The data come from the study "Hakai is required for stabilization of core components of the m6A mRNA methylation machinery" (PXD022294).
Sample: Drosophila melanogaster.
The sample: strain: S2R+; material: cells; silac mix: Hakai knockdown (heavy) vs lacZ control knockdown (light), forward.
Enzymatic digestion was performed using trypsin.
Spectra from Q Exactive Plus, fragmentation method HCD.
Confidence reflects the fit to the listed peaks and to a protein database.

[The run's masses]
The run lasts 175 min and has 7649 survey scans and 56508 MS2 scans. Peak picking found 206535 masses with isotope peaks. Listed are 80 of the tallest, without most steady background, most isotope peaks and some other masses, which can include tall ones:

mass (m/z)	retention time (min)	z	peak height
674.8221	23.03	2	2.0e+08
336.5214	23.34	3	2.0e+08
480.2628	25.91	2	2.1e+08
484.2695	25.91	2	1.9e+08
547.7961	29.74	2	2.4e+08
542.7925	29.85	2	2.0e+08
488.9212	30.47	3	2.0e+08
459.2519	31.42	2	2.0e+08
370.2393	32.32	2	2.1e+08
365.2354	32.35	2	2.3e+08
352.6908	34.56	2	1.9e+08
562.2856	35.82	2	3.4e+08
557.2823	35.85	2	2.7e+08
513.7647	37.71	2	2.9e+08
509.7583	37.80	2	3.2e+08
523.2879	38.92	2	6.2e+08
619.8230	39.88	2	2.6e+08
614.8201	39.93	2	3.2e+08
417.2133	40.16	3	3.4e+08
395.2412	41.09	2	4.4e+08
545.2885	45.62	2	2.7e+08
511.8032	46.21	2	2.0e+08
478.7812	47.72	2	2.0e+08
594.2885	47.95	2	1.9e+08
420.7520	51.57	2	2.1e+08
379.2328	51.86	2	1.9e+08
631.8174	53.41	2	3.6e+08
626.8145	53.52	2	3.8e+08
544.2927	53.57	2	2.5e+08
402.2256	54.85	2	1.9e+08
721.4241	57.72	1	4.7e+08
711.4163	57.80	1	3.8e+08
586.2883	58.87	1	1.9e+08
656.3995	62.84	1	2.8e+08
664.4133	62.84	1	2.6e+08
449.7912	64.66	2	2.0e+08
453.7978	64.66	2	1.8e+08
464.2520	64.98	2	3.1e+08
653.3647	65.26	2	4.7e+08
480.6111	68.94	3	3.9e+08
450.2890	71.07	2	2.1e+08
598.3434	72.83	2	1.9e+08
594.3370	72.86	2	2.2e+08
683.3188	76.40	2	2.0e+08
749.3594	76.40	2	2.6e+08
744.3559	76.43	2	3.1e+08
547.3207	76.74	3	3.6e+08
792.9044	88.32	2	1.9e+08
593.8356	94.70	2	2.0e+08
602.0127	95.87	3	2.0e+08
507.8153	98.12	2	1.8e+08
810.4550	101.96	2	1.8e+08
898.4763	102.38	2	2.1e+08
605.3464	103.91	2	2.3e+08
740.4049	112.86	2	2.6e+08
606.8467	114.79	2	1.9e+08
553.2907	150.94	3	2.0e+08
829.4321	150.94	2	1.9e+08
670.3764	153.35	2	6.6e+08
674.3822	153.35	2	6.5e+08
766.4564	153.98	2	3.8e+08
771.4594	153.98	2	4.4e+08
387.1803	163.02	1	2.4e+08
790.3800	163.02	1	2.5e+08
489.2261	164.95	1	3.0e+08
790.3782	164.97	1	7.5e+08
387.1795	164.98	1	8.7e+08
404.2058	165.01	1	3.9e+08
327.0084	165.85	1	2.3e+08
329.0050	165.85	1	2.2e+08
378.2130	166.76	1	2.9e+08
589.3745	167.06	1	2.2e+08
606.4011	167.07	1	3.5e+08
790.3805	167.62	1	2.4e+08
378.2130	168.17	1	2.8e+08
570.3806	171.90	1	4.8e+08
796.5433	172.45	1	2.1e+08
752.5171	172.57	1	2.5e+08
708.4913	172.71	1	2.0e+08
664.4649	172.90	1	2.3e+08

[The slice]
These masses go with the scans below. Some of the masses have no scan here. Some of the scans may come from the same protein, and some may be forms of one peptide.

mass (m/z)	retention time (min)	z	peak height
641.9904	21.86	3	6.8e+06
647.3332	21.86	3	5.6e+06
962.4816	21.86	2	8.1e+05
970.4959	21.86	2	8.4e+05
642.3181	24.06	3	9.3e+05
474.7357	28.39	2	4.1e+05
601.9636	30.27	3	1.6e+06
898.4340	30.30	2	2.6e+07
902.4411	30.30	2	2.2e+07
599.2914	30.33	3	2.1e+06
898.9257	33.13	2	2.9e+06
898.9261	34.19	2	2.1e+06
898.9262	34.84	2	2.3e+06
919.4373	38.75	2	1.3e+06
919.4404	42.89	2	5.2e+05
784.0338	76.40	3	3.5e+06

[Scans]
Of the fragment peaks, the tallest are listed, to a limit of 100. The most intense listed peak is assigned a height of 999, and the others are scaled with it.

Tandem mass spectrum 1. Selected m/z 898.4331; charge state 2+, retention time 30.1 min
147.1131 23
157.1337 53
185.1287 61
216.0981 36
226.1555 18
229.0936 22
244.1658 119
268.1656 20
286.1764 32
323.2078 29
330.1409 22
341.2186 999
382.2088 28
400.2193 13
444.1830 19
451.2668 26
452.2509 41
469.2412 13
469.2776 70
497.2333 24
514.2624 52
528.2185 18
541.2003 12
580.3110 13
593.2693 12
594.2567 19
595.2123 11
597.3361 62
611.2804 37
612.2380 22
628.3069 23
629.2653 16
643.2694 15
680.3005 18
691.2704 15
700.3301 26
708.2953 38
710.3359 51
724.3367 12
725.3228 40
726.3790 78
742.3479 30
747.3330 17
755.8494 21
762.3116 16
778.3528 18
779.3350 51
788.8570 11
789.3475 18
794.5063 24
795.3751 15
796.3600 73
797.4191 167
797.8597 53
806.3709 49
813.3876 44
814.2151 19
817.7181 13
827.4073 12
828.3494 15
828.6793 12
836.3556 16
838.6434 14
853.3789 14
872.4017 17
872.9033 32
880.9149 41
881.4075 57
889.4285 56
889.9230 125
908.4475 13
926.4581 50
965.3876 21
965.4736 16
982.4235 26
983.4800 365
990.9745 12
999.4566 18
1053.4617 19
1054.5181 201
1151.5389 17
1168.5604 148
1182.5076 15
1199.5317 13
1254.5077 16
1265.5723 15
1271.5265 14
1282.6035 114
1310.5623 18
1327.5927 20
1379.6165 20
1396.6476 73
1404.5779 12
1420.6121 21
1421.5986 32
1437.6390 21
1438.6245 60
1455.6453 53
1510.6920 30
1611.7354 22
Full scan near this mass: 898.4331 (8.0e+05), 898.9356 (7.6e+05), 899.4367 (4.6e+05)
Top hit: ALTNNNNAGEAEQQPPK
Match probability: 0.99
From: Regulator of chromosome condensation (Rcc1, P25171)
Peak labels:
ion	m/z
y1	147.1131
y2	244.1658
y3	341.2186
y4	469.2776
y5	597.3361
y6	726.3790
y7	797.4191
y8	926.4581
y9	983.4800
y10	1054.5181
y11	1168.5604
y12	1282.6035
y13	1396.6476
y14	1510.6920
y14 2+	755.8494
y15	1611.7354
y15 2+	806.3709
b2	185.1287
b3	286.1764
b4	400.2193
b5	514.2624
b6	628.3069
b7	742.3479
b8	813.3876
b10	999.4566
b12	1199.5317
b13	1327.5927
b14	1455.6453
y2-H2O	226.1555
y3-H2O	323.2078
y4-H2O	451.2668
y4-NH3	452.2509
y5-NH3	580.3110
y8-H2O	908.4475
y9-H2O	965.4736
y11-NH3	1151.5389
y12-NH3	1265.5723
y13-NH3	1379.6165
y14-NH3 2+	747.3330
y15-NH3 2+	797.8597
b3-H2O	268.1656
b4-H2O	382.2088
b5-NH3	497.2333
b6-NH3	611.2804
b7-H2O	724.3367
b7-NH3	725.3228
b8-H2O	795.3751
b8-NH3	796.3600
b9-NH3	853.3789
b10-NH3	982.4235
b11-NH3	1053.4617
b12-NH3	1182.5076
b13-NH3	1310.5623
b14-H2O	1437.6390
b14-NH3	1438.6245
a2	157.1337
precursor-H2O 2+	889.4285
precursor-NH3 2+	889.9230
internal TN	216.0981
internal NN	229.0936
internal TNN	330.1409
internal TNNN	444.1830

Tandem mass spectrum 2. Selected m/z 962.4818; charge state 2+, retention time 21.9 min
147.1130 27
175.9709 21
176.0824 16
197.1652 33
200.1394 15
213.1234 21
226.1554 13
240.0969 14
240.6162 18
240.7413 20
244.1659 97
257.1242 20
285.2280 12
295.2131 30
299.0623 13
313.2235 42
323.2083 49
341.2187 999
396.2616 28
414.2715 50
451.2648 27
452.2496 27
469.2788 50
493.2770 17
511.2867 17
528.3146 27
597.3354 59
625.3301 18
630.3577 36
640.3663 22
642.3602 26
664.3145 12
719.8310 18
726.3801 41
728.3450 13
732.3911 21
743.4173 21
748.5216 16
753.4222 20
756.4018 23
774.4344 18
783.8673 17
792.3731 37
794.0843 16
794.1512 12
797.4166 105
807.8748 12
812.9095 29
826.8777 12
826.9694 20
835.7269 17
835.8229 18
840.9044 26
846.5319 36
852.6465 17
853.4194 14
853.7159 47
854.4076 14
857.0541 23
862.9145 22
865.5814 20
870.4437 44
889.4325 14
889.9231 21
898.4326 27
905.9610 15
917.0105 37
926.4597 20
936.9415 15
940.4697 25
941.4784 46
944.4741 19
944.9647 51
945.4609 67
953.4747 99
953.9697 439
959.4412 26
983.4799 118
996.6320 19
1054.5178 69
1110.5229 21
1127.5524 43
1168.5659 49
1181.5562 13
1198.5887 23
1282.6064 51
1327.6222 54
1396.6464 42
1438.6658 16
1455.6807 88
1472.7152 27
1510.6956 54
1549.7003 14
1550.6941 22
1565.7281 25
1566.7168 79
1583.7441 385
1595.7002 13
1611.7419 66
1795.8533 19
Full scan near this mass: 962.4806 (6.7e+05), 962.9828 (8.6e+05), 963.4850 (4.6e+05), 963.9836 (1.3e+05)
Against scan 1, the neutral mass is about 128.10 Da heavier. The peaks in common include that scan's y8, y9, y10, y11, y12, y13, y14 and y15. Shifted by that mass: scan 1's b2 to 313.2235 (b3 here), b3 to 414.2715 (b4 here), b4 to 528.3146 (b5 here), b5 to 642.3602 (b6 here), b6 to 756.4018 (b7 here).
Top hit: KALTNNNNAGEAEQQPPK
Match probability: 0.99
From: Regulator of chromosome condensation (Rcc1, P25171)
Peak labels:
ion	m/z
y1	147.1130
y2	244.1659
y3	341.2187
y4	469.2788
y5	597.3354
y6	726.3801
y7	797.4166
y8	926.4597
y9	983.4799
y10	1054.5178
y11	1168.5659
y12	1282.6064
y13	1396.6464
y14	1510.6956
y15	1611.7419
y16 2+	862.9145
y17	1795.8533
y17 2+	898.4326
b2	200.1394
b3	313.2235
b4	414.2715
b5	528.3146
b6	642.3602
b7	756.4018
b8	870.4437
b9	941.4784
b11	1127.5524
b12	1198.5887
b13	1327.6222
b13 2+	664.3145
b14	1455.6807
b14 2+	728.3450
b15	1583.7441
b15 2+	792.3731
b16 2+	840.9044
b17 2+	889.4325
y2-H2O	226.1554
y3-H2O	323.2083
y4-H2O	451.2648
y4-NH3	452.2496
y16-NH3 2+	854.4076
y17-NH3 2+	889.9231
b3-H2O	295.2131
b4-H2O	396.2616
b5-NH3	511.2867
b6-NH3	625.3301
b8-NH3	853.4194
b11-NH3	1110.5229
b12-NH3	1181.5562
b14-NH3	1438.6658
b14-NH3 2+	719.8310
b15-H2O	1565.7281
b15-NH3	1566.7168
b15-NH3 2+	783.8673
a3	285.2280
precursor-H2O 2+	953.4747
precursor-NH3 2+	953.9697
internal QQ	257.1242

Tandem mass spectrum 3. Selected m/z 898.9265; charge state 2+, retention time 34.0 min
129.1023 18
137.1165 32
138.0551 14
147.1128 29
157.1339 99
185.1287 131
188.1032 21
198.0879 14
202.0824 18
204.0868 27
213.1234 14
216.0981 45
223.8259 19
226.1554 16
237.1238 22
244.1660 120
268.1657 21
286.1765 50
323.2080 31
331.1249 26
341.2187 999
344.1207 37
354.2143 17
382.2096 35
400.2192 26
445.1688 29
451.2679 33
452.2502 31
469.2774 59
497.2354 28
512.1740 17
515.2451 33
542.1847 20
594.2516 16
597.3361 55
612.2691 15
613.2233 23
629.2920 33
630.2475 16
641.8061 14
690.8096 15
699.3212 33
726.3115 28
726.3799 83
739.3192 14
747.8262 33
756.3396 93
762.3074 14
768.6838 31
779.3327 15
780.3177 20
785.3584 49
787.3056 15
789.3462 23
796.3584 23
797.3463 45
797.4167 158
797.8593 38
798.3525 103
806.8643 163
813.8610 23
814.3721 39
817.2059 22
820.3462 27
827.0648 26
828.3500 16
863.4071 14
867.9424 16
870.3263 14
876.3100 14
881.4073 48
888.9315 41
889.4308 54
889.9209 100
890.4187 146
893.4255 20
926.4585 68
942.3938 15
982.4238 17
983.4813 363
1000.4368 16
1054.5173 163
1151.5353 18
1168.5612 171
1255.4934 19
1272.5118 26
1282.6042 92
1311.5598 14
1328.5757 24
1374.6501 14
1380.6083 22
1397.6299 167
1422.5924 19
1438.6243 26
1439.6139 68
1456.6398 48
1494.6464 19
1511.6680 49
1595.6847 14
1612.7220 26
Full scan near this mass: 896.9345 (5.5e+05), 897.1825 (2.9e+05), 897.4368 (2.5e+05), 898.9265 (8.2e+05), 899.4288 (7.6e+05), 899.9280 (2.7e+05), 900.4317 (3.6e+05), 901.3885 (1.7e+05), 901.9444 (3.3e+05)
Relative to scan 1, this peptide measures about 0.99 Da heavier. Recurring here: scan 1's y5, y6, y7, y8, y9, y10, y11 and y12. Moved by the same mass: scan 1's b5 to 515.2451, b6 to 629.2920, b8 to 814.3721, b10 to 1000.4368, b13 to 1328.5757.
Top hit: ALTNN[Deamidated]NNAGEAEQQPPK
Match probability: 0.99
From: Regulator of chromosome condensation (Rcc1, P25171)
Peak labels:
ion	m/z
y1	147.1128
y2	244.1660
y3	341.2187
y4	469.2774
y5	597.3361
y6	726.3799
y7	797.4167
y8	926.4585
y9	983.4813
y10	1054.5173
y11	1168.5612
y12	1282.6042
y12 2+	641.8061
y13	1397.6299
y13 2+	699.3212
y14	1511.6680
y14 2+	756.3396
y15	1612.7220
y15 2+	806.8643
y16 2+	863.4071
b2	185.1287
b3	286.1765
b4	400.2192
b5	515.2451
b6	629.2920
b8	814.3721
b10	1000.4368
b13	1328.5757
b14	1456.6398
y1-H2O	129.1023
y2-H2O	226.1554
y3-H2O	323.2080
y4-H2O	451.2679
y4-NH3	452.2502
y11-NH3	1151.5353
y13-NH3	1380.6083
y13-NH3 2+	690.8096
y14-NH3	1494.6464
y14-NH3 2+	747.8262
y15-NH3	1595.6847
y15-H2O 2+	797.8593
y15-NH3 2+	798.3525
b3-H2O	268.1657
b4-H2O	382.2096
b5-H2O	497.2354
b6-NH3	612.2691
b7-NH3	726.3115
b8-H2O	796.3584
b8-NH3	797.3463
b10-H2O	982.4238
b14-H2O	1438.6243
b14-NH3	1439.6139
a2	157.1339
precursor-H2O 2+	889.9209
precursor-NH3 2+	890.4187
internal TN-CO	188.1032
internal TN-H2O	198.0879
internal TN	216.0981
internal TNN[Deamidated]	331.1249
internal NN[Deamidated]N	344.1207
internal TNN[Deamidated]N	445.1688

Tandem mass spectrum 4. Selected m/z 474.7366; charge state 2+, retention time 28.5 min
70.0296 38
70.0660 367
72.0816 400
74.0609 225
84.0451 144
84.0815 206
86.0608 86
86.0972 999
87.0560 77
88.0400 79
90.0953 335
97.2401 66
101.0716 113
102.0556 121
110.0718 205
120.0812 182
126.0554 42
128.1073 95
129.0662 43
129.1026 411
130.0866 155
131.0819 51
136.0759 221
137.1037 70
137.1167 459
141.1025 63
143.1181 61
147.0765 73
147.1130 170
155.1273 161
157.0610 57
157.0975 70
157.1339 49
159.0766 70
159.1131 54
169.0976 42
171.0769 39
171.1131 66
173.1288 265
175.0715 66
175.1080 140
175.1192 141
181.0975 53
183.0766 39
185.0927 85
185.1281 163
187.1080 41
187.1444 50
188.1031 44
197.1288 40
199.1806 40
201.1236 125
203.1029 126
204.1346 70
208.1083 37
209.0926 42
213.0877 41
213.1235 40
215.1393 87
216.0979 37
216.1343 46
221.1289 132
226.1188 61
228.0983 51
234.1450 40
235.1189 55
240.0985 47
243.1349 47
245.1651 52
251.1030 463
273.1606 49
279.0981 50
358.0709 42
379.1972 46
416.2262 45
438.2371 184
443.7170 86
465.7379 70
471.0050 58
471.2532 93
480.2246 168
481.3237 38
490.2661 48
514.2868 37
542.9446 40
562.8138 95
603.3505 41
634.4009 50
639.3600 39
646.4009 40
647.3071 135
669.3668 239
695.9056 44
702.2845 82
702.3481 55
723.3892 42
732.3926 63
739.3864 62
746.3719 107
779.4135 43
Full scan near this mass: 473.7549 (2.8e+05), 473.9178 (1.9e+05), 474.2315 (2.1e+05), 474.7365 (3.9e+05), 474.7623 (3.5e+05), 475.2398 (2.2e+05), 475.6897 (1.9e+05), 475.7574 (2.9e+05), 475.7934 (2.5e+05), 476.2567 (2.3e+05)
Top hit: unidentified

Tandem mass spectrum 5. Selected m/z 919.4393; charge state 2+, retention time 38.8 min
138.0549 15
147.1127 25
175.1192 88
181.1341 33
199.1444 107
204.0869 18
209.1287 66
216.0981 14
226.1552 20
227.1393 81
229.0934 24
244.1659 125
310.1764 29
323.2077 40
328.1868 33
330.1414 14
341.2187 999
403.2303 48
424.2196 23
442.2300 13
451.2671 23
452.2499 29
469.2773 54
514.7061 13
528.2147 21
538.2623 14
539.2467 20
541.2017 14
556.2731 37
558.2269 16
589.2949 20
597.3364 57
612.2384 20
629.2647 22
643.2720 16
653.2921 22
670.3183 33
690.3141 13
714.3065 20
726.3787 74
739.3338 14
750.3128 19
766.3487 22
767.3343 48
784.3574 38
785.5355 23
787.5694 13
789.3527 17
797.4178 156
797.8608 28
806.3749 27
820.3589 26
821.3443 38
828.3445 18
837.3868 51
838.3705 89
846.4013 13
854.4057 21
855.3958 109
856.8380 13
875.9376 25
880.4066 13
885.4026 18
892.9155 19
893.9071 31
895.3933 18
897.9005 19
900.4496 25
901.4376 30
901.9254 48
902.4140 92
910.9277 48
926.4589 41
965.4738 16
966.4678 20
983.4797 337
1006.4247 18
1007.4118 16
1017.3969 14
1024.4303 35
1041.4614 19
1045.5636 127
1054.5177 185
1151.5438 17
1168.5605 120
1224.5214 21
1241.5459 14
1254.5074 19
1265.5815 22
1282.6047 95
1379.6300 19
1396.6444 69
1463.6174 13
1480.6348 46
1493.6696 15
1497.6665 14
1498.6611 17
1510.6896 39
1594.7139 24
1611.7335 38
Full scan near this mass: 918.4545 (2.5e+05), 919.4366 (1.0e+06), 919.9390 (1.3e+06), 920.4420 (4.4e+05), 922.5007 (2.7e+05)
Top hit: no reliable match

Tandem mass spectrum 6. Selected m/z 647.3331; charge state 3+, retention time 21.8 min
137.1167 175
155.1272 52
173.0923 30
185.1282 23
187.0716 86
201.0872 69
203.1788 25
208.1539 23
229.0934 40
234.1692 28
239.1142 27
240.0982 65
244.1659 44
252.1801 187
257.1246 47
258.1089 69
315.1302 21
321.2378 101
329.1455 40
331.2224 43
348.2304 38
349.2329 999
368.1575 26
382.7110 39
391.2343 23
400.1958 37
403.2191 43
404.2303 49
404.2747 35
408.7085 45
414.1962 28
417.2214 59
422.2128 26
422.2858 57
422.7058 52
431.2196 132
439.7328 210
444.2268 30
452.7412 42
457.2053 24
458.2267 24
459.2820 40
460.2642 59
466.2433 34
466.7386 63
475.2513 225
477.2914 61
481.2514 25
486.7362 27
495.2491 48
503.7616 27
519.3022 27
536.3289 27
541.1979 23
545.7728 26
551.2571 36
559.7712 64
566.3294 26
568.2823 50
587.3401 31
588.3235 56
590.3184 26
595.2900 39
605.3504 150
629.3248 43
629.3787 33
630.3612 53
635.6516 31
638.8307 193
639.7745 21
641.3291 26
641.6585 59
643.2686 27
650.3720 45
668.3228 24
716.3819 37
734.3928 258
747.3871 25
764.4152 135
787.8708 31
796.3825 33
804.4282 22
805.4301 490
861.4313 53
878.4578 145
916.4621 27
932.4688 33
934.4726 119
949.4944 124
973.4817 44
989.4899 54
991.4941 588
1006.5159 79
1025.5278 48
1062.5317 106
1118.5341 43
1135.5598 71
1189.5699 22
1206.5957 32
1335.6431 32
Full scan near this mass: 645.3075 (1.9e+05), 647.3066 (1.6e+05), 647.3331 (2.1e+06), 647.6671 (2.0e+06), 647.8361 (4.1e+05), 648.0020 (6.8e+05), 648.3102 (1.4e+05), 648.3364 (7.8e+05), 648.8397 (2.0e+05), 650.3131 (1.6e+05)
Top hit: K[Label:13C(6)15N(2)]ALTNNNNAGEAEQQPPK[Label:13C(6)15N(2)]
Match probability: 0.99
From: Regulator of chromosome condensation (Rcc1, P25171)
Peak labels:
ion	m/z
y1	155.1272
y2	252.1801
y3	349.2329
y4	477.2914
y5	605.3504
y6	734.3928
y7	805.4301
y7 2+	403.2191
y8	934.4726
y9	991.4941
y10	1062.5317
b2	208.1539
b3	321.2378
b4	422.2858
b5	536.3289
b6	650.3720
b7	764.4152
b7 2+	382.7110
b8	878.4578
b8 2+	439.7328
b9	949.4944
b9 2+	475.2513
b10	1006.5159
b10 2+	503.7616
b11	1135.5598
b11 2+	568.2823
b12	1206.5957
b13	1335.6431
b13 2+	668.3228
b15 2+	796.3825
y1-H2O	137.1167
y2-H2O	234.1692
y3-H2O	331.2224
y4-H2O	459.2820
y4-NH3	460.2642
y5-NH3	588.3235
y6-H2O	716.3819
y8-H2O	916.4621
y9-H2O	973.4817
b4-H2O	404.2747
b5-NH3	519.3022
b7-NH3	747.3871
b8-NH3	861.4313
b8-NH3 2+	431.2196
b9-NH3	932.4688
b9-H2O 2+	466.2433
b9-NH3 2+	466.7386
b10-NH3	989.4899
b10-NH3 2+	495.2491
b11-NH3	1118.5341
b11-NH3 2+	559.7712
b12-NH3	1189.5699
b12-NH3 2+	595.2900
b15-NH3 2+	787.8708
precursor-H2O 3+	641.3291
precursor-NH3 3+	641.6585
internal EA-CO	173.0923
internal AL	185.1282
internal GE	187.0716
internal EA	201.0872
internal NN	229.0934
internal EQ-H2O	240.0982
internal QQ	257.1246
internal EQ	258.1089
internal AEQ	329.1455
internal AEQQ	457.2053

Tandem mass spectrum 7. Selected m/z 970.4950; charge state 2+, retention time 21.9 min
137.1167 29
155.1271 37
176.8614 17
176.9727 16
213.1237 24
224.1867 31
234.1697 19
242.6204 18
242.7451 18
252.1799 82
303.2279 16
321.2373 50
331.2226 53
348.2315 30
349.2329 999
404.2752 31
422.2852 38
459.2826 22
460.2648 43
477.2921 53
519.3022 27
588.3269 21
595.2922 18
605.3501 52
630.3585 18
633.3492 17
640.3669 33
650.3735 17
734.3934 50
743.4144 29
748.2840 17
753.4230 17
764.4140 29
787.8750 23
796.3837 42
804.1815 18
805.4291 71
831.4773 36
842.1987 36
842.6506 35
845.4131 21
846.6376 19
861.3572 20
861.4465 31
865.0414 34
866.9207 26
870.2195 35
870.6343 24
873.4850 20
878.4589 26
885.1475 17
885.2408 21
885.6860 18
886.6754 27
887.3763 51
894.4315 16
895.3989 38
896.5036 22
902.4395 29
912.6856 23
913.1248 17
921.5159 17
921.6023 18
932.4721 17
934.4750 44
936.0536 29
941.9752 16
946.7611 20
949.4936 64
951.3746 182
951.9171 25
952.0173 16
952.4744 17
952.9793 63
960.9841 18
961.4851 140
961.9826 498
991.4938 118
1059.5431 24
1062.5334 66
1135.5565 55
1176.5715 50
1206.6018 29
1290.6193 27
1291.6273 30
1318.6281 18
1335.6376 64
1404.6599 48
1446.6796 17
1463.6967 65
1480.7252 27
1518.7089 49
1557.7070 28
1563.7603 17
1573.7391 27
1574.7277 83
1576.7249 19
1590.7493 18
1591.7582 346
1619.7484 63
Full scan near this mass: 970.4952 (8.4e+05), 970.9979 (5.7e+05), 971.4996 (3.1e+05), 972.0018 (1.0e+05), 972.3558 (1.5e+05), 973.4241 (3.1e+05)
Same neutral mass as scan 6, in a different charge state and at about the same time. Shared peaks include scan 6's y3, y4, y5, y6, y7, y8, y9 and y10.
Top hit: K[Label:13C(6)15N(2)]ALTNNNNAGEAEQQPPK[Label:13C(6)15N(2)]
Match probability: 0.99
From: Regulator of chromosome condensation (Rcc1, P25171)
Peak labels:
ion	m/z
y1	155.1271
y2	252.1799
y3	349.2329
y4	477.2921
y5	605.3501
y6	734.3934
y7	805.4291
y8	934.4750
y9	991.4938
y10	1062.5334
y11	1176.5715
y12	1290.6193
y13	1404.6599
y14	1518.7089
y15	1619.7484
y16 2+	866.9207
y17 2+	902.4395
b3	321.2373
b4	422.2852
b6	650.3735
b7	764.4140
b8	878.4589
b9	949.4936
b11	1135.5565
b12	1206.6018
b13	1335.6376
b14	1463.6967
b15	1591.7582
b15 2+	796.3837
y1-H2O	137.1167
y2-H2O	234.1697
y3-H2O	331.2226
y4-H2O	459.2826
y4-NH3	460.2648
y5-NH3	588.3269
b3-H2O	303.2279
b4-H2O	404.2752
b5-NH3	519.3022
b6-NH3	633.3492
b9-NH3	932.4721
b12-NH3 2+	595.2922
b14-NH3	1446.6796
b15-H2O	1573.7391
b15-NH3	1574.7277
b15-NH3 2+	787.8750
a15	1563.7603
precursor-H2O 2+	961.4851
precursor-NH3 2+	961.9826
y12 13C	1291.6273

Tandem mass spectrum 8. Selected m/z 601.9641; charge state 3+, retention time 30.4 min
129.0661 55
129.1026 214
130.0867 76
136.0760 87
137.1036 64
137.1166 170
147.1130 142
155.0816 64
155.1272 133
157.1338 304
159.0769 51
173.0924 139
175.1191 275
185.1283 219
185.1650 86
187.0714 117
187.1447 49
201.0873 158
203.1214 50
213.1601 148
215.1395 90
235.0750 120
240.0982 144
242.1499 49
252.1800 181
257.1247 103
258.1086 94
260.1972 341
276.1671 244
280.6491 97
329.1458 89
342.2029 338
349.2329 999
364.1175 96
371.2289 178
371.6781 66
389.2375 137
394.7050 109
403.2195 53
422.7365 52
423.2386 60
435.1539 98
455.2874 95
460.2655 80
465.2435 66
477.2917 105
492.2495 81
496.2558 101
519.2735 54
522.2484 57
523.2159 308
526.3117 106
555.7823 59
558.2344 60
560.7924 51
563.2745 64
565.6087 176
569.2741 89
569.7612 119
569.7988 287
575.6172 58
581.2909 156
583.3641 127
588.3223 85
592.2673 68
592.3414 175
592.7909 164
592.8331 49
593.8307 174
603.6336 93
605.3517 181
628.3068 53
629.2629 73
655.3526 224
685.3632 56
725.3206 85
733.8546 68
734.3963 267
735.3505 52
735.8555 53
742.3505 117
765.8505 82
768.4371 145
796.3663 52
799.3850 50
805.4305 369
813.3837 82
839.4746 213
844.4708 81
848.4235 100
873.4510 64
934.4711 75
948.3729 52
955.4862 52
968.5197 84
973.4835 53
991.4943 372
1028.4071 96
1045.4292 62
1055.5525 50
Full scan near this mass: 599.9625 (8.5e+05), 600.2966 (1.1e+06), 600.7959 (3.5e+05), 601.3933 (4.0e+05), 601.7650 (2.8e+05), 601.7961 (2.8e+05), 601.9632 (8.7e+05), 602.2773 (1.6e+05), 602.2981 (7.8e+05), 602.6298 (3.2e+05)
Relative to scan 1, this peptide measures about 8.02 Da heavier. Shared peaks include that scan's b2, b6, b7 and b8. Moved by the same mass: that scan's y1 to 155.1272, y2 to 252.1800, y3 to 349.2329, y4 to 477.2917, y5 to 605.3517.
Top hit: ALTNNNNAGEAEQQPPK[Label:13C(6)15N(2)]
Match probability: 0.99
From: Regulator of chromosome condensation (Rcc1, P25171)
Peak labels:
ion	m/z
y1	155.1272
y2	252.1800
y3	349.2329
y3 2+	175.1191
y4	477.2917
y5	605.3517
y6	734.3963
y7	805.4305
y7 2+	403.2195
y8	934.4711
y9	991.4943
y9 2+	496.2558
b2	185.1283
b6	628.3068
b7	742.3505
b8	813.3837
y1-H2O	137.1166
y4-NH3	460.2655
y5-NH3	588.3223
y7-NH3 2+	394.7050
y9-H2O	973.4835
b7-NH3	725.3206
b8-NH3	796.3663
a2	157.1338
internal AGE-H2O	240.0982
internal AGE	258.1086
internal AEQ	329.1458

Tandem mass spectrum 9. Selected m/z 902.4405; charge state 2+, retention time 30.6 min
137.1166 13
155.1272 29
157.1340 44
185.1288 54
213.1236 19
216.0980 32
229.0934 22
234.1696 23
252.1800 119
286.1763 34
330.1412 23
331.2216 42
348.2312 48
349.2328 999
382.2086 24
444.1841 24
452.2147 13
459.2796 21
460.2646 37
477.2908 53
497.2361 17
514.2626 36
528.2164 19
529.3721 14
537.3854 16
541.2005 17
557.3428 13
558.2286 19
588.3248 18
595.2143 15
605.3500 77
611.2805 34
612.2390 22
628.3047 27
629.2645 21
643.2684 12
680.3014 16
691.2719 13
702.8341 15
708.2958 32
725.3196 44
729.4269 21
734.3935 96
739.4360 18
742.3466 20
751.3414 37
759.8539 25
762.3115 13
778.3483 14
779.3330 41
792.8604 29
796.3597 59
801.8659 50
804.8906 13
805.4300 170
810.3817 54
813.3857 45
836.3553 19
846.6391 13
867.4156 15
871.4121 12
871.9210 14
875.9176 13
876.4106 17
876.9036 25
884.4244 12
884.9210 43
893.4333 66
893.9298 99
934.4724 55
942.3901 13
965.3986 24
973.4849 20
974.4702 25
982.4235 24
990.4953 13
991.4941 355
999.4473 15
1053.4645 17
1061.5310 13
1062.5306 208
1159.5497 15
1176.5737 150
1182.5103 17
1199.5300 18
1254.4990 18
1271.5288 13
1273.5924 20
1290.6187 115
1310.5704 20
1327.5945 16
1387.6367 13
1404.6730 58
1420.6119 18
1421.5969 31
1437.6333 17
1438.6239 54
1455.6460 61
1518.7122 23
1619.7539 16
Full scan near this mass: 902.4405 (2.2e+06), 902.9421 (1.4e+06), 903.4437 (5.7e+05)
The same neutral mass as scan 8, in a different charge state and at about the same time. Recurring here: scan 8's y2, y3, y4, y5, y6, y7, y8 and y9.
Top hit: ALTNNNNAGEAEQQPPK[Label:13C(6)15N(2)]
Match probability: 0.99
From: Regulator of chromosome condensation (Rcc1, P25171)
Peak labels:
ion	m/z
y1	155.1272
y2	252.1800
y3	349.2328
y4	477.2908
y5	605.3500
y6	734.3935
y7	805.4300
y8	934.4724
y9	991.4941
y10	1062.5306
y11	1176.5737
y12	1290.6187
y13	1404.6730
y13 2+	702.8341
y14	1518.7122
y14 2+	759.8539
y15	1619.7539
y15 2+	810.3817
b2	185.1288
b3	286.1763
b5	514.2626
b6	628.3047
b7	742.3466
b8	813.3857
b10	999.4473
b12	1199.5300
b13	1327.5945
b14	1455.6460
y1-H2O	137.1166
y2-H2O	234.1696
y3-H2O	331.2216
y4-H2O	459.2796
y4-NH3	460.2646
y5-NH3	588.3248
y9-H2O	973.4849
y9-NH3	974.4702
y11-NH3	1159.5497
y12-NH3	1273.5924
y13-NH3	1387.6367
y14-NH3 2+	751.3414
y15-NH3 2+	801.8659
b4-H2O	382.2086
b5-NH3	497.2361
b6-NH3	611.2805
b7-NH3	725.3196
b8-NH3	796.3597
b10-NH3	982.4235
b11-NH3	1053.4645
b12-NH3	1182.5103
b13-NH3	1310.5704
b14-H2O	1437.6333
b14-NH3	1438.6239
a2	157.1340
precursor-H2O 2+	893.4333
precursor-NH3 2+	893.9298
internal TN	216.0980
internal NN	229.0934
internal TNN	330.1412
internal TNNN	444.1841

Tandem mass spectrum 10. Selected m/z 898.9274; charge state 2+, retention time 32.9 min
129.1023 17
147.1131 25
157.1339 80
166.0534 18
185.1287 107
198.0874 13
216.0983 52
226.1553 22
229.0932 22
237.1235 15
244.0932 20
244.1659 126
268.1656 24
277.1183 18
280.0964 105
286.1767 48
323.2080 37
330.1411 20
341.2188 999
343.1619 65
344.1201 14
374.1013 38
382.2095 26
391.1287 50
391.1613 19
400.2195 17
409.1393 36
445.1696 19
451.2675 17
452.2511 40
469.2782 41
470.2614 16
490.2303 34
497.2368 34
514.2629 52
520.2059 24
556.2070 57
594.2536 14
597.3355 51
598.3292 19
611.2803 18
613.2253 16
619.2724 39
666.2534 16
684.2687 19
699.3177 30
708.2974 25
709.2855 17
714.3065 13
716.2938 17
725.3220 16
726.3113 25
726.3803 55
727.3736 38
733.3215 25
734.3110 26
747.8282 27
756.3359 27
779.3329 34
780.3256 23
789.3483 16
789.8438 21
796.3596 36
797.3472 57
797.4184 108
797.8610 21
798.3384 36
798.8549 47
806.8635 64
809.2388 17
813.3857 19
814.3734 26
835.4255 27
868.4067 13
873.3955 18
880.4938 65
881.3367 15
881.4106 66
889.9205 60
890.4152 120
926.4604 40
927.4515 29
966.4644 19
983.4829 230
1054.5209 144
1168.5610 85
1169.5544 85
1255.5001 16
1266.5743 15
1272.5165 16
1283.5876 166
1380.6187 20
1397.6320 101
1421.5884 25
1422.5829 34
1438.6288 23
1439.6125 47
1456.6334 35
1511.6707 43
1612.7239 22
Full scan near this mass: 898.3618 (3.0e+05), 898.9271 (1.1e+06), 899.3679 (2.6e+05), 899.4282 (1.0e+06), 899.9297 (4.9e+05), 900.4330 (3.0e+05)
Same precursor as scan 3. A modification may sit on another residue here, which would move the fragments between the two sites. Recurring here: that scan's y10, y11, y13, y13 2+, y14, y14 2+, y15 and y15 2+.
Top hit: ALTNNN[Deamidated]NAGEAEQQPPK
Match probability: 0.60
Close rivals: ALTNNNN[Deamidated]AGEAEQQPPK (0.40)
From: Regulator of chromosome condensation (Rcc1, P25171)
Peak labels, taking the likeliest candidate:
ion	m/z
y1	147.1131
y2	244.1659
y3	341.2188
y4	469.2782
y5	597.3355
y6	726.3803
y7	797.4184
y8	926.4604
y9	983.4829
y10	1054.5209
y11	1168.5610
y12	1283.5876
y13	1397.6320
y13 2+	699.3177
y14	1511.6707
y14 2+	756.3359
y15	1612.7239
y15 2+	806.8635
b2	185.1287
b3	286.1767
b4	400.2195
b5	514.2629
b8	814.3734
b14	1456.6334
y1-H2O	129.1023
y2-H2O	226.1553
y3-H2O	323.2080
y4-H2O	451.2675
y4-NH3	452.2511
y14-NH3 2+	747.8282
y15-H2O 2+	797.8610
b3-H2O	268.1656
b4-H2O	382.2095
b5-NH3	497.2368
b6-H2O	611.2803
b7-H2O	725.3220
b7-NH3	726.3113
b8-H2O	796.3596
b8-NH3	797.3472
b14-H2O	1438.6288
b14-NH3	1439.6125
a2	157.1339
precursor-H2O 2+	889.9205
precursor-NH3 2+	890.4152
internal TN-H2O	198.0874
internal TN	216.0983
internal NN	229.0932
internal TNN	330.1411
internal NNN[Deamidated]	344.1201
internal TNNN[Deamidated]	445.1696
y11 13C	1169.5544

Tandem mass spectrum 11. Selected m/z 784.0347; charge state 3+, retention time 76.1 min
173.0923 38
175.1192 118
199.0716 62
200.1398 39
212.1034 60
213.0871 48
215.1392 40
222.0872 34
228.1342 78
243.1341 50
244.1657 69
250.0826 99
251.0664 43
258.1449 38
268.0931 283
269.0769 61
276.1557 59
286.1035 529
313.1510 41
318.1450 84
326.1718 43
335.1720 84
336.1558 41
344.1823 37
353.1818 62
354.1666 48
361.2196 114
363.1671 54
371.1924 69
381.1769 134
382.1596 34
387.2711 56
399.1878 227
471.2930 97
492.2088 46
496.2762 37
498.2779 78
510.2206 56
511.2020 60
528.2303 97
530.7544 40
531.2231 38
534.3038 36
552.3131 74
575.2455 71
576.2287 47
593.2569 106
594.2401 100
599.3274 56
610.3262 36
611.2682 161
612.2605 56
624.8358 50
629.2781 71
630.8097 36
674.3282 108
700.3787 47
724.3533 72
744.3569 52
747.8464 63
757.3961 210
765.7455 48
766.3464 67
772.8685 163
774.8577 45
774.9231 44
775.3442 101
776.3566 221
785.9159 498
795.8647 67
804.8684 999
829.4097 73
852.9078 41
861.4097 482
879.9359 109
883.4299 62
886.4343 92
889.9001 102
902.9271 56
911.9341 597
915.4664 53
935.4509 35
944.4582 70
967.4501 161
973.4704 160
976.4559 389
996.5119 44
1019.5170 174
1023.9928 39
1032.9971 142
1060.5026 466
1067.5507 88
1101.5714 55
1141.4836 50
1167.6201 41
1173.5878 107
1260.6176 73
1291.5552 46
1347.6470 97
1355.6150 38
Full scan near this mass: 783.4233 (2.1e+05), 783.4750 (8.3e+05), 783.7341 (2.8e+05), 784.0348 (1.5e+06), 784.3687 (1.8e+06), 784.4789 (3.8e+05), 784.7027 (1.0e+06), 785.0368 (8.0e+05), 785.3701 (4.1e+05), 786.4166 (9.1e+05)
Top hit: unidentified

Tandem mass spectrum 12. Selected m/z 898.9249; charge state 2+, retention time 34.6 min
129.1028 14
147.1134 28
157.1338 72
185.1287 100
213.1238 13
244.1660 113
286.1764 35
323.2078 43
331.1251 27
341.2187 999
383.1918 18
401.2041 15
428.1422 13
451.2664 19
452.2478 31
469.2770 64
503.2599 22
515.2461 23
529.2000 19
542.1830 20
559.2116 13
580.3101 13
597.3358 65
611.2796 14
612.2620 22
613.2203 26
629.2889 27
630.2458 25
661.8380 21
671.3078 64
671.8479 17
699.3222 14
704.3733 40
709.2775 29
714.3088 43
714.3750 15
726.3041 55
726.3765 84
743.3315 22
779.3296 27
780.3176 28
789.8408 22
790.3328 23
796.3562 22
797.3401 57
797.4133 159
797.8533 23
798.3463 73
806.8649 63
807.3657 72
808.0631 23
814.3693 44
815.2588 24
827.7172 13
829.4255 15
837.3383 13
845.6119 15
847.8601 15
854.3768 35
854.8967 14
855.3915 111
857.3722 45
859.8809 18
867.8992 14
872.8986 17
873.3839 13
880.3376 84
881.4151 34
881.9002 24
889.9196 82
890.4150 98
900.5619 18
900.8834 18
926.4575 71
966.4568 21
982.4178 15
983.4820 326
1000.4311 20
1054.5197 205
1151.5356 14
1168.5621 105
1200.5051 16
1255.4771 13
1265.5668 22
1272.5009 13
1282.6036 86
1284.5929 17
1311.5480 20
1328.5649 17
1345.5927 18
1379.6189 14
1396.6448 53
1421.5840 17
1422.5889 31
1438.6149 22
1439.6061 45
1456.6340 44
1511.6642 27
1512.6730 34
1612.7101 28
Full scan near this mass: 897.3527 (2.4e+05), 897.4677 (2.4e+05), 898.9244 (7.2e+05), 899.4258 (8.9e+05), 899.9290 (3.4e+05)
The same precursor as scan 3. A modification may sit on another residue here, which would move the fragments between the two sites. The peaks in common include that scan's y8, y9, y10, y11, y12, y14, y15 and y15 2+.
Top hit: ALTN[Deamidated]NNNAGEAEQQPPK
Match probability: 0.99
From: Regulator of chromosome condensation (Rcc1, P25171)
Peak labels:
ion	m/z
y1	147.1134
y2	244.1660
y3	341.2187
y4	469.2770
y5	597.3358
y6	726.3765
y7	797.4133
y8	926.4575
y9	983.4820
y10	1054.5197
y11	1168.5621
y12	1282.6036
y13	1396.6448
y14	1511.6642
y15	1612.7101
y15 2+	806.8649
b2	185.1287
b3	286.1764
b4	401.2041
b5	515.2461
b6	629.2889
b7	743.3315
b8	814.3693
b10	1000.4311
b12	1200.5051
b13	1328.5649
b14	1456.6340
y1-H2O	129.1028
y3-H2O	323.2078
y4-H2O	451.2664
y4-NH3	452.2478
y5-NH3	580.3101
y9-NH3	966.4568
y11-NH3	1151.5356
y12-NH3	1265.5668
y13-NH3	1379.6189
y15-H2O 2+	797.8533
y15-NH3 2+	798.3463
y16-NH3 2+	854.8967
b4-H2O	383.1918
b6-H2O	611.2796
b6-NH3	612.2620
b7-NH3	726.3041
b8-H2O	796.3562
b8-NH3	797.3401
b10-H2O	982.4178
b13-NH3	1311.5480
b14-H2O	1438.6149
b14-NH3	1439.6061
a2	157.1338
precursor-H2O 2+	889.9196
precursor-NH3 2+	890.4150
internal TN[Deamidated]N	331.1251
y15 2+ 13C	807.3657
y14 13C	1512.6730

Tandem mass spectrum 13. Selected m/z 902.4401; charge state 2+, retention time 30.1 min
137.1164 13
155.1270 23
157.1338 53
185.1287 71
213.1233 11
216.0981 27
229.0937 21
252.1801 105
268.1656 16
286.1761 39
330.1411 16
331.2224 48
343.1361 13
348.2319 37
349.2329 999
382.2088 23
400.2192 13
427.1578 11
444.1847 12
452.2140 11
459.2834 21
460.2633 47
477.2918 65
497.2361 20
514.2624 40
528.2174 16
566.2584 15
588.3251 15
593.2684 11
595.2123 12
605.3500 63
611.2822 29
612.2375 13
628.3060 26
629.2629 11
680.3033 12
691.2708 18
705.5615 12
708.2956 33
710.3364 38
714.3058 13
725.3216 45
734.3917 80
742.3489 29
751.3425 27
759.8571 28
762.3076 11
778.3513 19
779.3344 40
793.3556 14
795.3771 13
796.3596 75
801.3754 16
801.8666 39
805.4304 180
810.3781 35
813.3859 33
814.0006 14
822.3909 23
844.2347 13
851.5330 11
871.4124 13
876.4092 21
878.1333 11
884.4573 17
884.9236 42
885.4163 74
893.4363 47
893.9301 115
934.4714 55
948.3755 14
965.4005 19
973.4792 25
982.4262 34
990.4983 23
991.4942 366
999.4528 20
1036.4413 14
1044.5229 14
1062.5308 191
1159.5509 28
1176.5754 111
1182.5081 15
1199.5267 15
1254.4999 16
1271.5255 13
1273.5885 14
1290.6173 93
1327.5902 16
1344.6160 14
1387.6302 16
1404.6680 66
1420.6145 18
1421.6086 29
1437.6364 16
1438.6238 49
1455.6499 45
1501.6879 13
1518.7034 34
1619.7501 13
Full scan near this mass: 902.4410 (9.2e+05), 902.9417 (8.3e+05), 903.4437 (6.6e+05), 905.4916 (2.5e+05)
Same precursor as scan 9 and at about the same time. Recurring here: that scan's y10, y11, y12, y13, y14, y14 2+, y15 and y15 2+.
Top hit: ALTNNNNAGEAEQQPPK[Label:13C(6)15N(2)]
Match probability: 0.99
From: Regulator of chromosome condensation (Rcc1, P25171)
Peak labels:
ion	m/z
y1	155.1270
y2	252.1801
y3	349.2329
y4	477.2918
y5	605.3500
y6	734.3917
y7	805.4304
y8	934.4714
y9	991.4942
y10	1062.5308
y11	1176.5754
y12	1290.6173
y13	1404.6680
y14	1518.7034
y14 2+	759.8571
y15	1619.7501
y15 2+	810.3781
b2	185.1287
b3	286.1761
b4	400.2192
b5	514.2624
b6	628.3060
b7	742.3489
b8	813.3859
b10	999.4528
b12	1199.5267
b13	1327.5902
b14	1455.6499
y1-H2O	137.1164
y3-H2O	331.2224
y4-H2O	459.2834
y4-NH3	460.2633
y5-NH3	588.3251
y9-H2O	973.4792
y10-H2O	1044.5229
y11-NH3	1159.5509
y12-NH3	1273.5885
y13-NH3	1387.6302
y14-NH3	1501.6879
y14-NH3 2+	751.3425
y15-H2O 2+	801.3754
y15-NH3 2+	801.8666
b3-H2O	268.1656
b4-H2O	382.2088
b5-NH3	497.2361
b6-NH3	611.2822
b7-NH3	725.3216
b8-H2O	795.3771
b8-NH3	796.3596
b10-NH3	982.4262
b12-NH3	1182.5081
b14-H2O	1437.6364
b14-NH3	1438.6238
a2	157.1338
precursor-H2O 2+	893.4363
precursor-NH3 2+	893.9301
internal TN	216.0981
internal NN	229.0937
internal TNN	330.1411
internal NNN	343.1361
internal TNNN	444.1847

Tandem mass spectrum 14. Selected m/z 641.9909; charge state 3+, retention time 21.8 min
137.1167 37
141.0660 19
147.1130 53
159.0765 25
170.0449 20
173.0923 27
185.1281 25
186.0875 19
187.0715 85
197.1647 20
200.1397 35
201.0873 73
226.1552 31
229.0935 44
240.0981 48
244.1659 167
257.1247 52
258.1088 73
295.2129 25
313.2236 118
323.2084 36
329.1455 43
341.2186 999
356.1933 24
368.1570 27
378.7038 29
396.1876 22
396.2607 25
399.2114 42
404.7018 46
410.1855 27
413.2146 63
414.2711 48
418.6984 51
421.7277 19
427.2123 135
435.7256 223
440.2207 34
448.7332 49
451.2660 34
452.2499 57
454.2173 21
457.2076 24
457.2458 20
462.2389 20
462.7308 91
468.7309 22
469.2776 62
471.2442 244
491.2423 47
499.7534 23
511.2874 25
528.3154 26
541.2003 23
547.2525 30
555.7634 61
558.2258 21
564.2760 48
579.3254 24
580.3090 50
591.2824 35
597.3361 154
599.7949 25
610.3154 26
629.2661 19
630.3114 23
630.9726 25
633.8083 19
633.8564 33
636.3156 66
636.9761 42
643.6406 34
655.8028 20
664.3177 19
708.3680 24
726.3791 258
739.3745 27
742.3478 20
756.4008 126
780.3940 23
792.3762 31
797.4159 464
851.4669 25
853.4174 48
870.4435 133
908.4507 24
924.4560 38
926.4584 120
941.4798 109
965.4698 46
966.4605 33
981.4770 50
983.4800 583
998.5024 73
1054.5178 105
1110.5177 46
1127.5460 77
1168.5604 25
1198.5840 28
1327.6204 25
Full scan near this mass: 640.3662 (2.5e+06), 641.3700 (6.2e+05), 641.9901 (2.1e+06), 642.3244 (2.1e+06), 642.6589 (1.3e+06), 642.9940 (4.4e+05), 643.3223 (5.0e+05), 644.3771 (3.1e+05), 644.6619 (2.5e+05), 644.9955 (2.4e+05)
Same neutral mass as scan 2, in a different charge state and at about the same time. The peaks in common include scan 2's y4, y5, y6, y7, y8, y9, y10 and y11.
Top hit: KALTNNNNAGEAEQQPPK
Match probability: 0.99
From: Regulator of chromosome condensation (Rcc1, P25171)
Peak labels:
ion	m/z
y1	147.1130
y2	244.1659
y3	341.2186
y4	469.2776
y5	597.3361
y6	726.3791
y7	797.4159
y7 2+	399.2114
y8	926.4584
y9	983.4800
y10	1054.5178
y11	1168.5604
b2	200.1397
b3	313.2236
b4	414.2711
b5	528.3154
b7	756.4008
b7 2+	378.7038
b8	870.4435
b8 2+	435.7256
b9	941.4798
b9 2+	471.2442
b10	998.5024
b10 2+	499.7534
b11	1127.5460
b11 2+	564.2760
b12	1198.5840
b12 2+	599.7949
b13	1327.6204
b13 2+	664.3177
b15 2+	792.3762
y2-H2O	226.1552
y3-H2O	323.2084
y4-H2O	451.2660
y4-NH3	452.2499
y5-NH3	580.3090
y6-H2O	708.3680
y7-NH3	780.3940
y8-H2O	908.4507
y9-H2O	965.4698
y9-NH3	966.4605
b3-H2O	295.2129
b4-H2O	396.2607
b5-NH3	511.2874
b7-NH3	739.3745
b8-NH3	853.4174
b8-NH3 2+	427.2123
b9-NH3	924.4560
b9-H2O 2+	462.2389
b9-NH3 2+	462.7308
b10-NH3	981.4770
b10-NH3 2+	491.2423
b11-NH3	1110.5177
b11-NH3 2+	555.7634
b12-NH3 2+	591.2824
b13-NH3 2+	655.8028
precursor-NH3 3+	636.3156
internal GE-CO	159.0765
internal EA-CO	173.0923
internal AL	185.1281
internal NA	186.0875
internal GE	187.0715
internal EA	201.0873
internal NN	229.0935
internal EQ-H2O	240.0981
internal QQ	257.1247
internal EQ	258.1088
internal AEQ	329.1455
internal AEQQ	457.2076

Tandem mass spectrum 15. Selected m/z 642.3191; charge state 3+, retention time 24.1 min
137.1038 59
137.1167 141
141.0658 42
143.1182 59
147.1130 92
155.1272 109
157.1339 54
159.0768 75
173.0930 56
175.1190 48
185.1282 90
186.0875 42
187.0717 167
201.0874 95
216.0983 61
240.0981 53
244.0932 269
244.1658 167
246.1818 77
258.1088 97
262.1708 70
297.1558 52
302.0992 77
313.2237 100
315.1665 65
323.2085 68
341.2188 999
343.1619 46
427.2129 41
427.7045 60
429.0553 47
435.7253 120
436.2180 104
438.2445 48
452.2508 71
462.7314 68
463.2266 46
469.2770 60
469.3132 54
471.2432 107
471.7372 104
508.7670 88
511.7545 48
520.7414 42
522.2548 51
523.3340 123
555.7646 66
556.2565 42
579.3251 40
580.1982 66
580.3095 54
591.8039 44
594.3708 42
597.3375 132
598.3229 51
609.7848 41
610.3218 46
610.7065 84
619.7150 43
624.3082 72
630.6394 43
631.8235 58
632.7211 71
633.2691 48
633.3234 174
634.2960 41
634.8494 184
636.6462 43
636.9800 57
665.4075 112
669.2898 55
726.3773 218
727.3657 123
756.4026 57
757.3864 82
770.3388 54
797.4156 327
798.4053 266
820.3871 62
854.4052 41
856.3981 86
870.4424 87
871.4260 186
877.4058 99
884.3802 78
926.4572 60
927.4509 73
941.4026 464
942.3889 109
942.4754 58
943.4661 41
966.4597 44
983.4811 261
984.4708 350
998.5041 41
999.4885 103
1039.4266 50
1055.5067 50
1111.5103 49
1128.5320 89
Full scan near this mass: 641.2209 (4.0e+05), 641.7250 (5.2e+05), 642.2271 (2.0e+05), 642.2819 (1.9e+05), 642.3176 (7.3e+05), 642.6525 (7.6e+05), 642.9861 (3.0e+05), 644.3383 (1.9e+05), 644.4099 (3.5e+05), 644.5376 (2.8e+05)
Top hit: KALTNN[Deamidated]NNAGEAEQQPPK
Match probability: 0.30
Close rivals: KALTN[Deamidated]NNNAGEAEQQPPK (0.25); KALTNNN[Deamidated]NAGEAEQQPPK (0.25); KALTNNNN[Deamidated]AGEAEQQPPK (0.15)
From: Regulator of chromosome condensation (Rcc1, P25171)
Peak labels, taking the likeliest candidate:
ion	m/z
y1	147.1130
y2	244.1658
y3	341.2188
y4	469.2770
y5	597.3375
y6	726.3773
y7	797.4156
y8	926.4572
y9	983.4811
b3	313.2237
b7	757.3864
b8	871.4260
b8 2+	436.2180
b9	942.4754
b9 2+	471.7372
b10	999.4885
b11	1128.5320
y3-H2O	323.2085
y4-NH3	452.2508
y5-NH3	580.3095
y9-NH3	966.4597
b8-NH3	854.4052
b8-H2O 2+	427.2129
b8-NH3 2+	427.7045
b9-H2O 2+	462.7314
b9-NH3 2+	463.2266
b11-NH3	1111.5103
b11-H2O 2+	555.7646
b11-NH3 2+	556.2565
precursor-NH3 3+	636.6462
internal AGE-H2O	240.0981
internal AGE	258.1088
precursor-NH3 3+ 13C	636.9800

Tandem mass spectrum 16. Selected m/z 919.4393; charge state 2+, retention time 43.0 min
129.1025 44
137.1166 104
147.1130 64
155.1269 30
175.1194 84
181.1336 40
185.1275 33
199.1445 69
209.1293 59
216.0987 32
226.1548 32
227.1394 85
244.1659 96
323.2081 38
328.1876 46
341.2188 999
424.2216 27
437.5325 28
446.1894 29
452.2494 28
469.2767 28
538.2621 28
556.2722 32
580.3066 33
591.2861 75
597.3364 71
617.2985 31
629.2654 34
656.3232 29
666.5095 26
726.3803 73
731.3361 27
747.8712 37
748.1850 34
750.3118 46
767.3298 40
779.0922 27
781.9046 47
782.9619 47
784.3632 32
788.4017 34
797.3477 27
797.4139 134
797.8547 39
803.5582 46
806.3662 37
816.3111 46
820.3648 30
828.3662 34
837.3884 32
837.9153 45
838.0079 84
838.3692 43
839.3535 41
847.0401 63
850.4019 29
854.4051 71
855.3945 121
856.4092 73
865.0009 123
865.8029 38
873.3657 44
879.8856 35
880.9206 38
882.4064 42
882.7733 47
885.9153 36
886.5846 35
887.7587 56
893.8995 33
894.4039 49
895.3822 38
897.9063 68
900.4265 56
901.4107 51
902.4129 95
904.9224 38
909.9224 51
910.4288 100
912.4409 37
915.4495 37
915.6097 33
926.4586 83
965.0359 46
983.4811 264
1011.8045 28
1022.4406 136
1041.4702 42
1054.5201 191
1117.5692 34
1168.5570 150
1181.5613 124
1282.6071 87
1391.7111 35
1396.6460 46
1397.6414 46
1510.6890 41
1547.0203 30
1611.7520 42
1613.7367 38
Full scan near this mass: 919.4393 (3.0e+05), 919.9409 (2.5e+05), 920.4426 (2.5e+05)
Compared with scan 1, this peptide measures about 42.01 Da heavier. The peaks in common include scan 1's y9, y10, y11, y12, y13, y14, y15 and y15 2+. Moved by the same mass: scan 1's b2 to 227.1394, b3 to 328.1876, b5 to 556.2722, b7 to 784.3632, b8 to 855.3945.
Top hit: [Acetyl]-ALTNNNNAGEAEQQPPK
Match probability: 0.65
From: Regulator of chromosome condensation (Rcc1, P25171), if the peptide is right
Peak labels:
ion	m/z
y1	147.1130
y2	244.1659
y3	341.2188
y4	469.2767
y5	597.3364
y6	726.3803
y7	797.4139
y8	926.4586
y9	983.4811
y10	1054.5201
y11	1168.5570
y12	1282.6071
y13	1396.6460
y14	1510.6890
y15	1611.7520
y15 2+	806.3662
b2	227.1394
b3	328.1876
b5	556.2722
b7	784.3632
b8	855.3945
b10	1041.4702
y1-H2O	129.1025
y2-H2O	226.1548
y3-H2O	323.2081
y4-NH3	452.2494
y5-NH3	580.3066
y15-NH3 2+	797.8547
y16-NH3 2+	854.4051
b2-H2O	209.1293
b4-H2O	424.2216
b5-H2O	538.2621
b7-NH3	767.3298
b8-H2O	837.3884
b8-NH3	838.3692
b9-H2O	894.4039
b9-NH3	895.3822
a2	199.1445
precursor-H2O 2+	910.4288
internal TN	216.0987
y13 13C	1397.6414

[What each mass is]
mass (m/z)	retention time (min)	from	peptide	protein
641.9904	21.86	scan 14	KALTNNNNAGEAEQQPPK	Rcc1
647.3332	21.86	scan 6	K[Label:13C(6)15N(2)]ALTNNNNAGEAEQQPPK[Label:13C(6)15N(2)]	Rcc1
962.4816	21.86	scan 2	KALTNNNNAGEAEQQPPK	Rcc1
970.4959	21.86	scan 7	K[Label:13C(6)15N(2)]ALTNNNNAGEAEQQPPK[Label:13C(6)15N(2)]	Rcc1
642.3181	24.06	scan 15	KALTNN[Deamidated]NNAGEAEQQPPK (site uncertain)	Rcc1
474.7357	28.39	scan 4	unknown	-
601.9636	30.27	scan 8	ALTNNNNAGEAEQQPPK[Label:13C(6)15N(2)]	Rcc1
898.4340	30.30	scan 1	ALTNNNNAGEAEQQPPK	Rcc1
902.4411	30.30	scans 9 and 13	ALTNNNNAGEAEQQPPK[Label:13C(6)15N(2)]	Rcc1
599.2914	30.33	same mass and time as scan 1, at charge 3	ALTNNNNAGEAEQQPPK	Rcc1
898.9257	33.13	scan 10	ALTNNN[Deamidated]NAGEAEQQPPK (site uncertain)	Rcc1
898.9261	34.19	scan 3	ALTNN[Deamidated]NNAGEAEQQPPK	Rcc1
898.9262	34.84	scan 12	ALTN[Deamidated]NNNAGEAEQQPPK	Rcc1
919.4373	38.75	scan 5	unknown	-
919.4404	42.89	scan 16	[Acetyl]-ALTNNNNAGEAEQQPPK (uncertain)	Rcc1, if the peptide is right
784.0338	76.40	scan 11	unknown	-

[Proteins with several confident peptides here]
- Scans 1, 2, 3, 6, 7, 8, 9, 10, 12, 13, 14 and 15: 2 peptides of Regulator of chromosome condensation (Rcc1, P25171). These scans cover residues 5-22 of its 547 residues. Scan 16 may belong here too.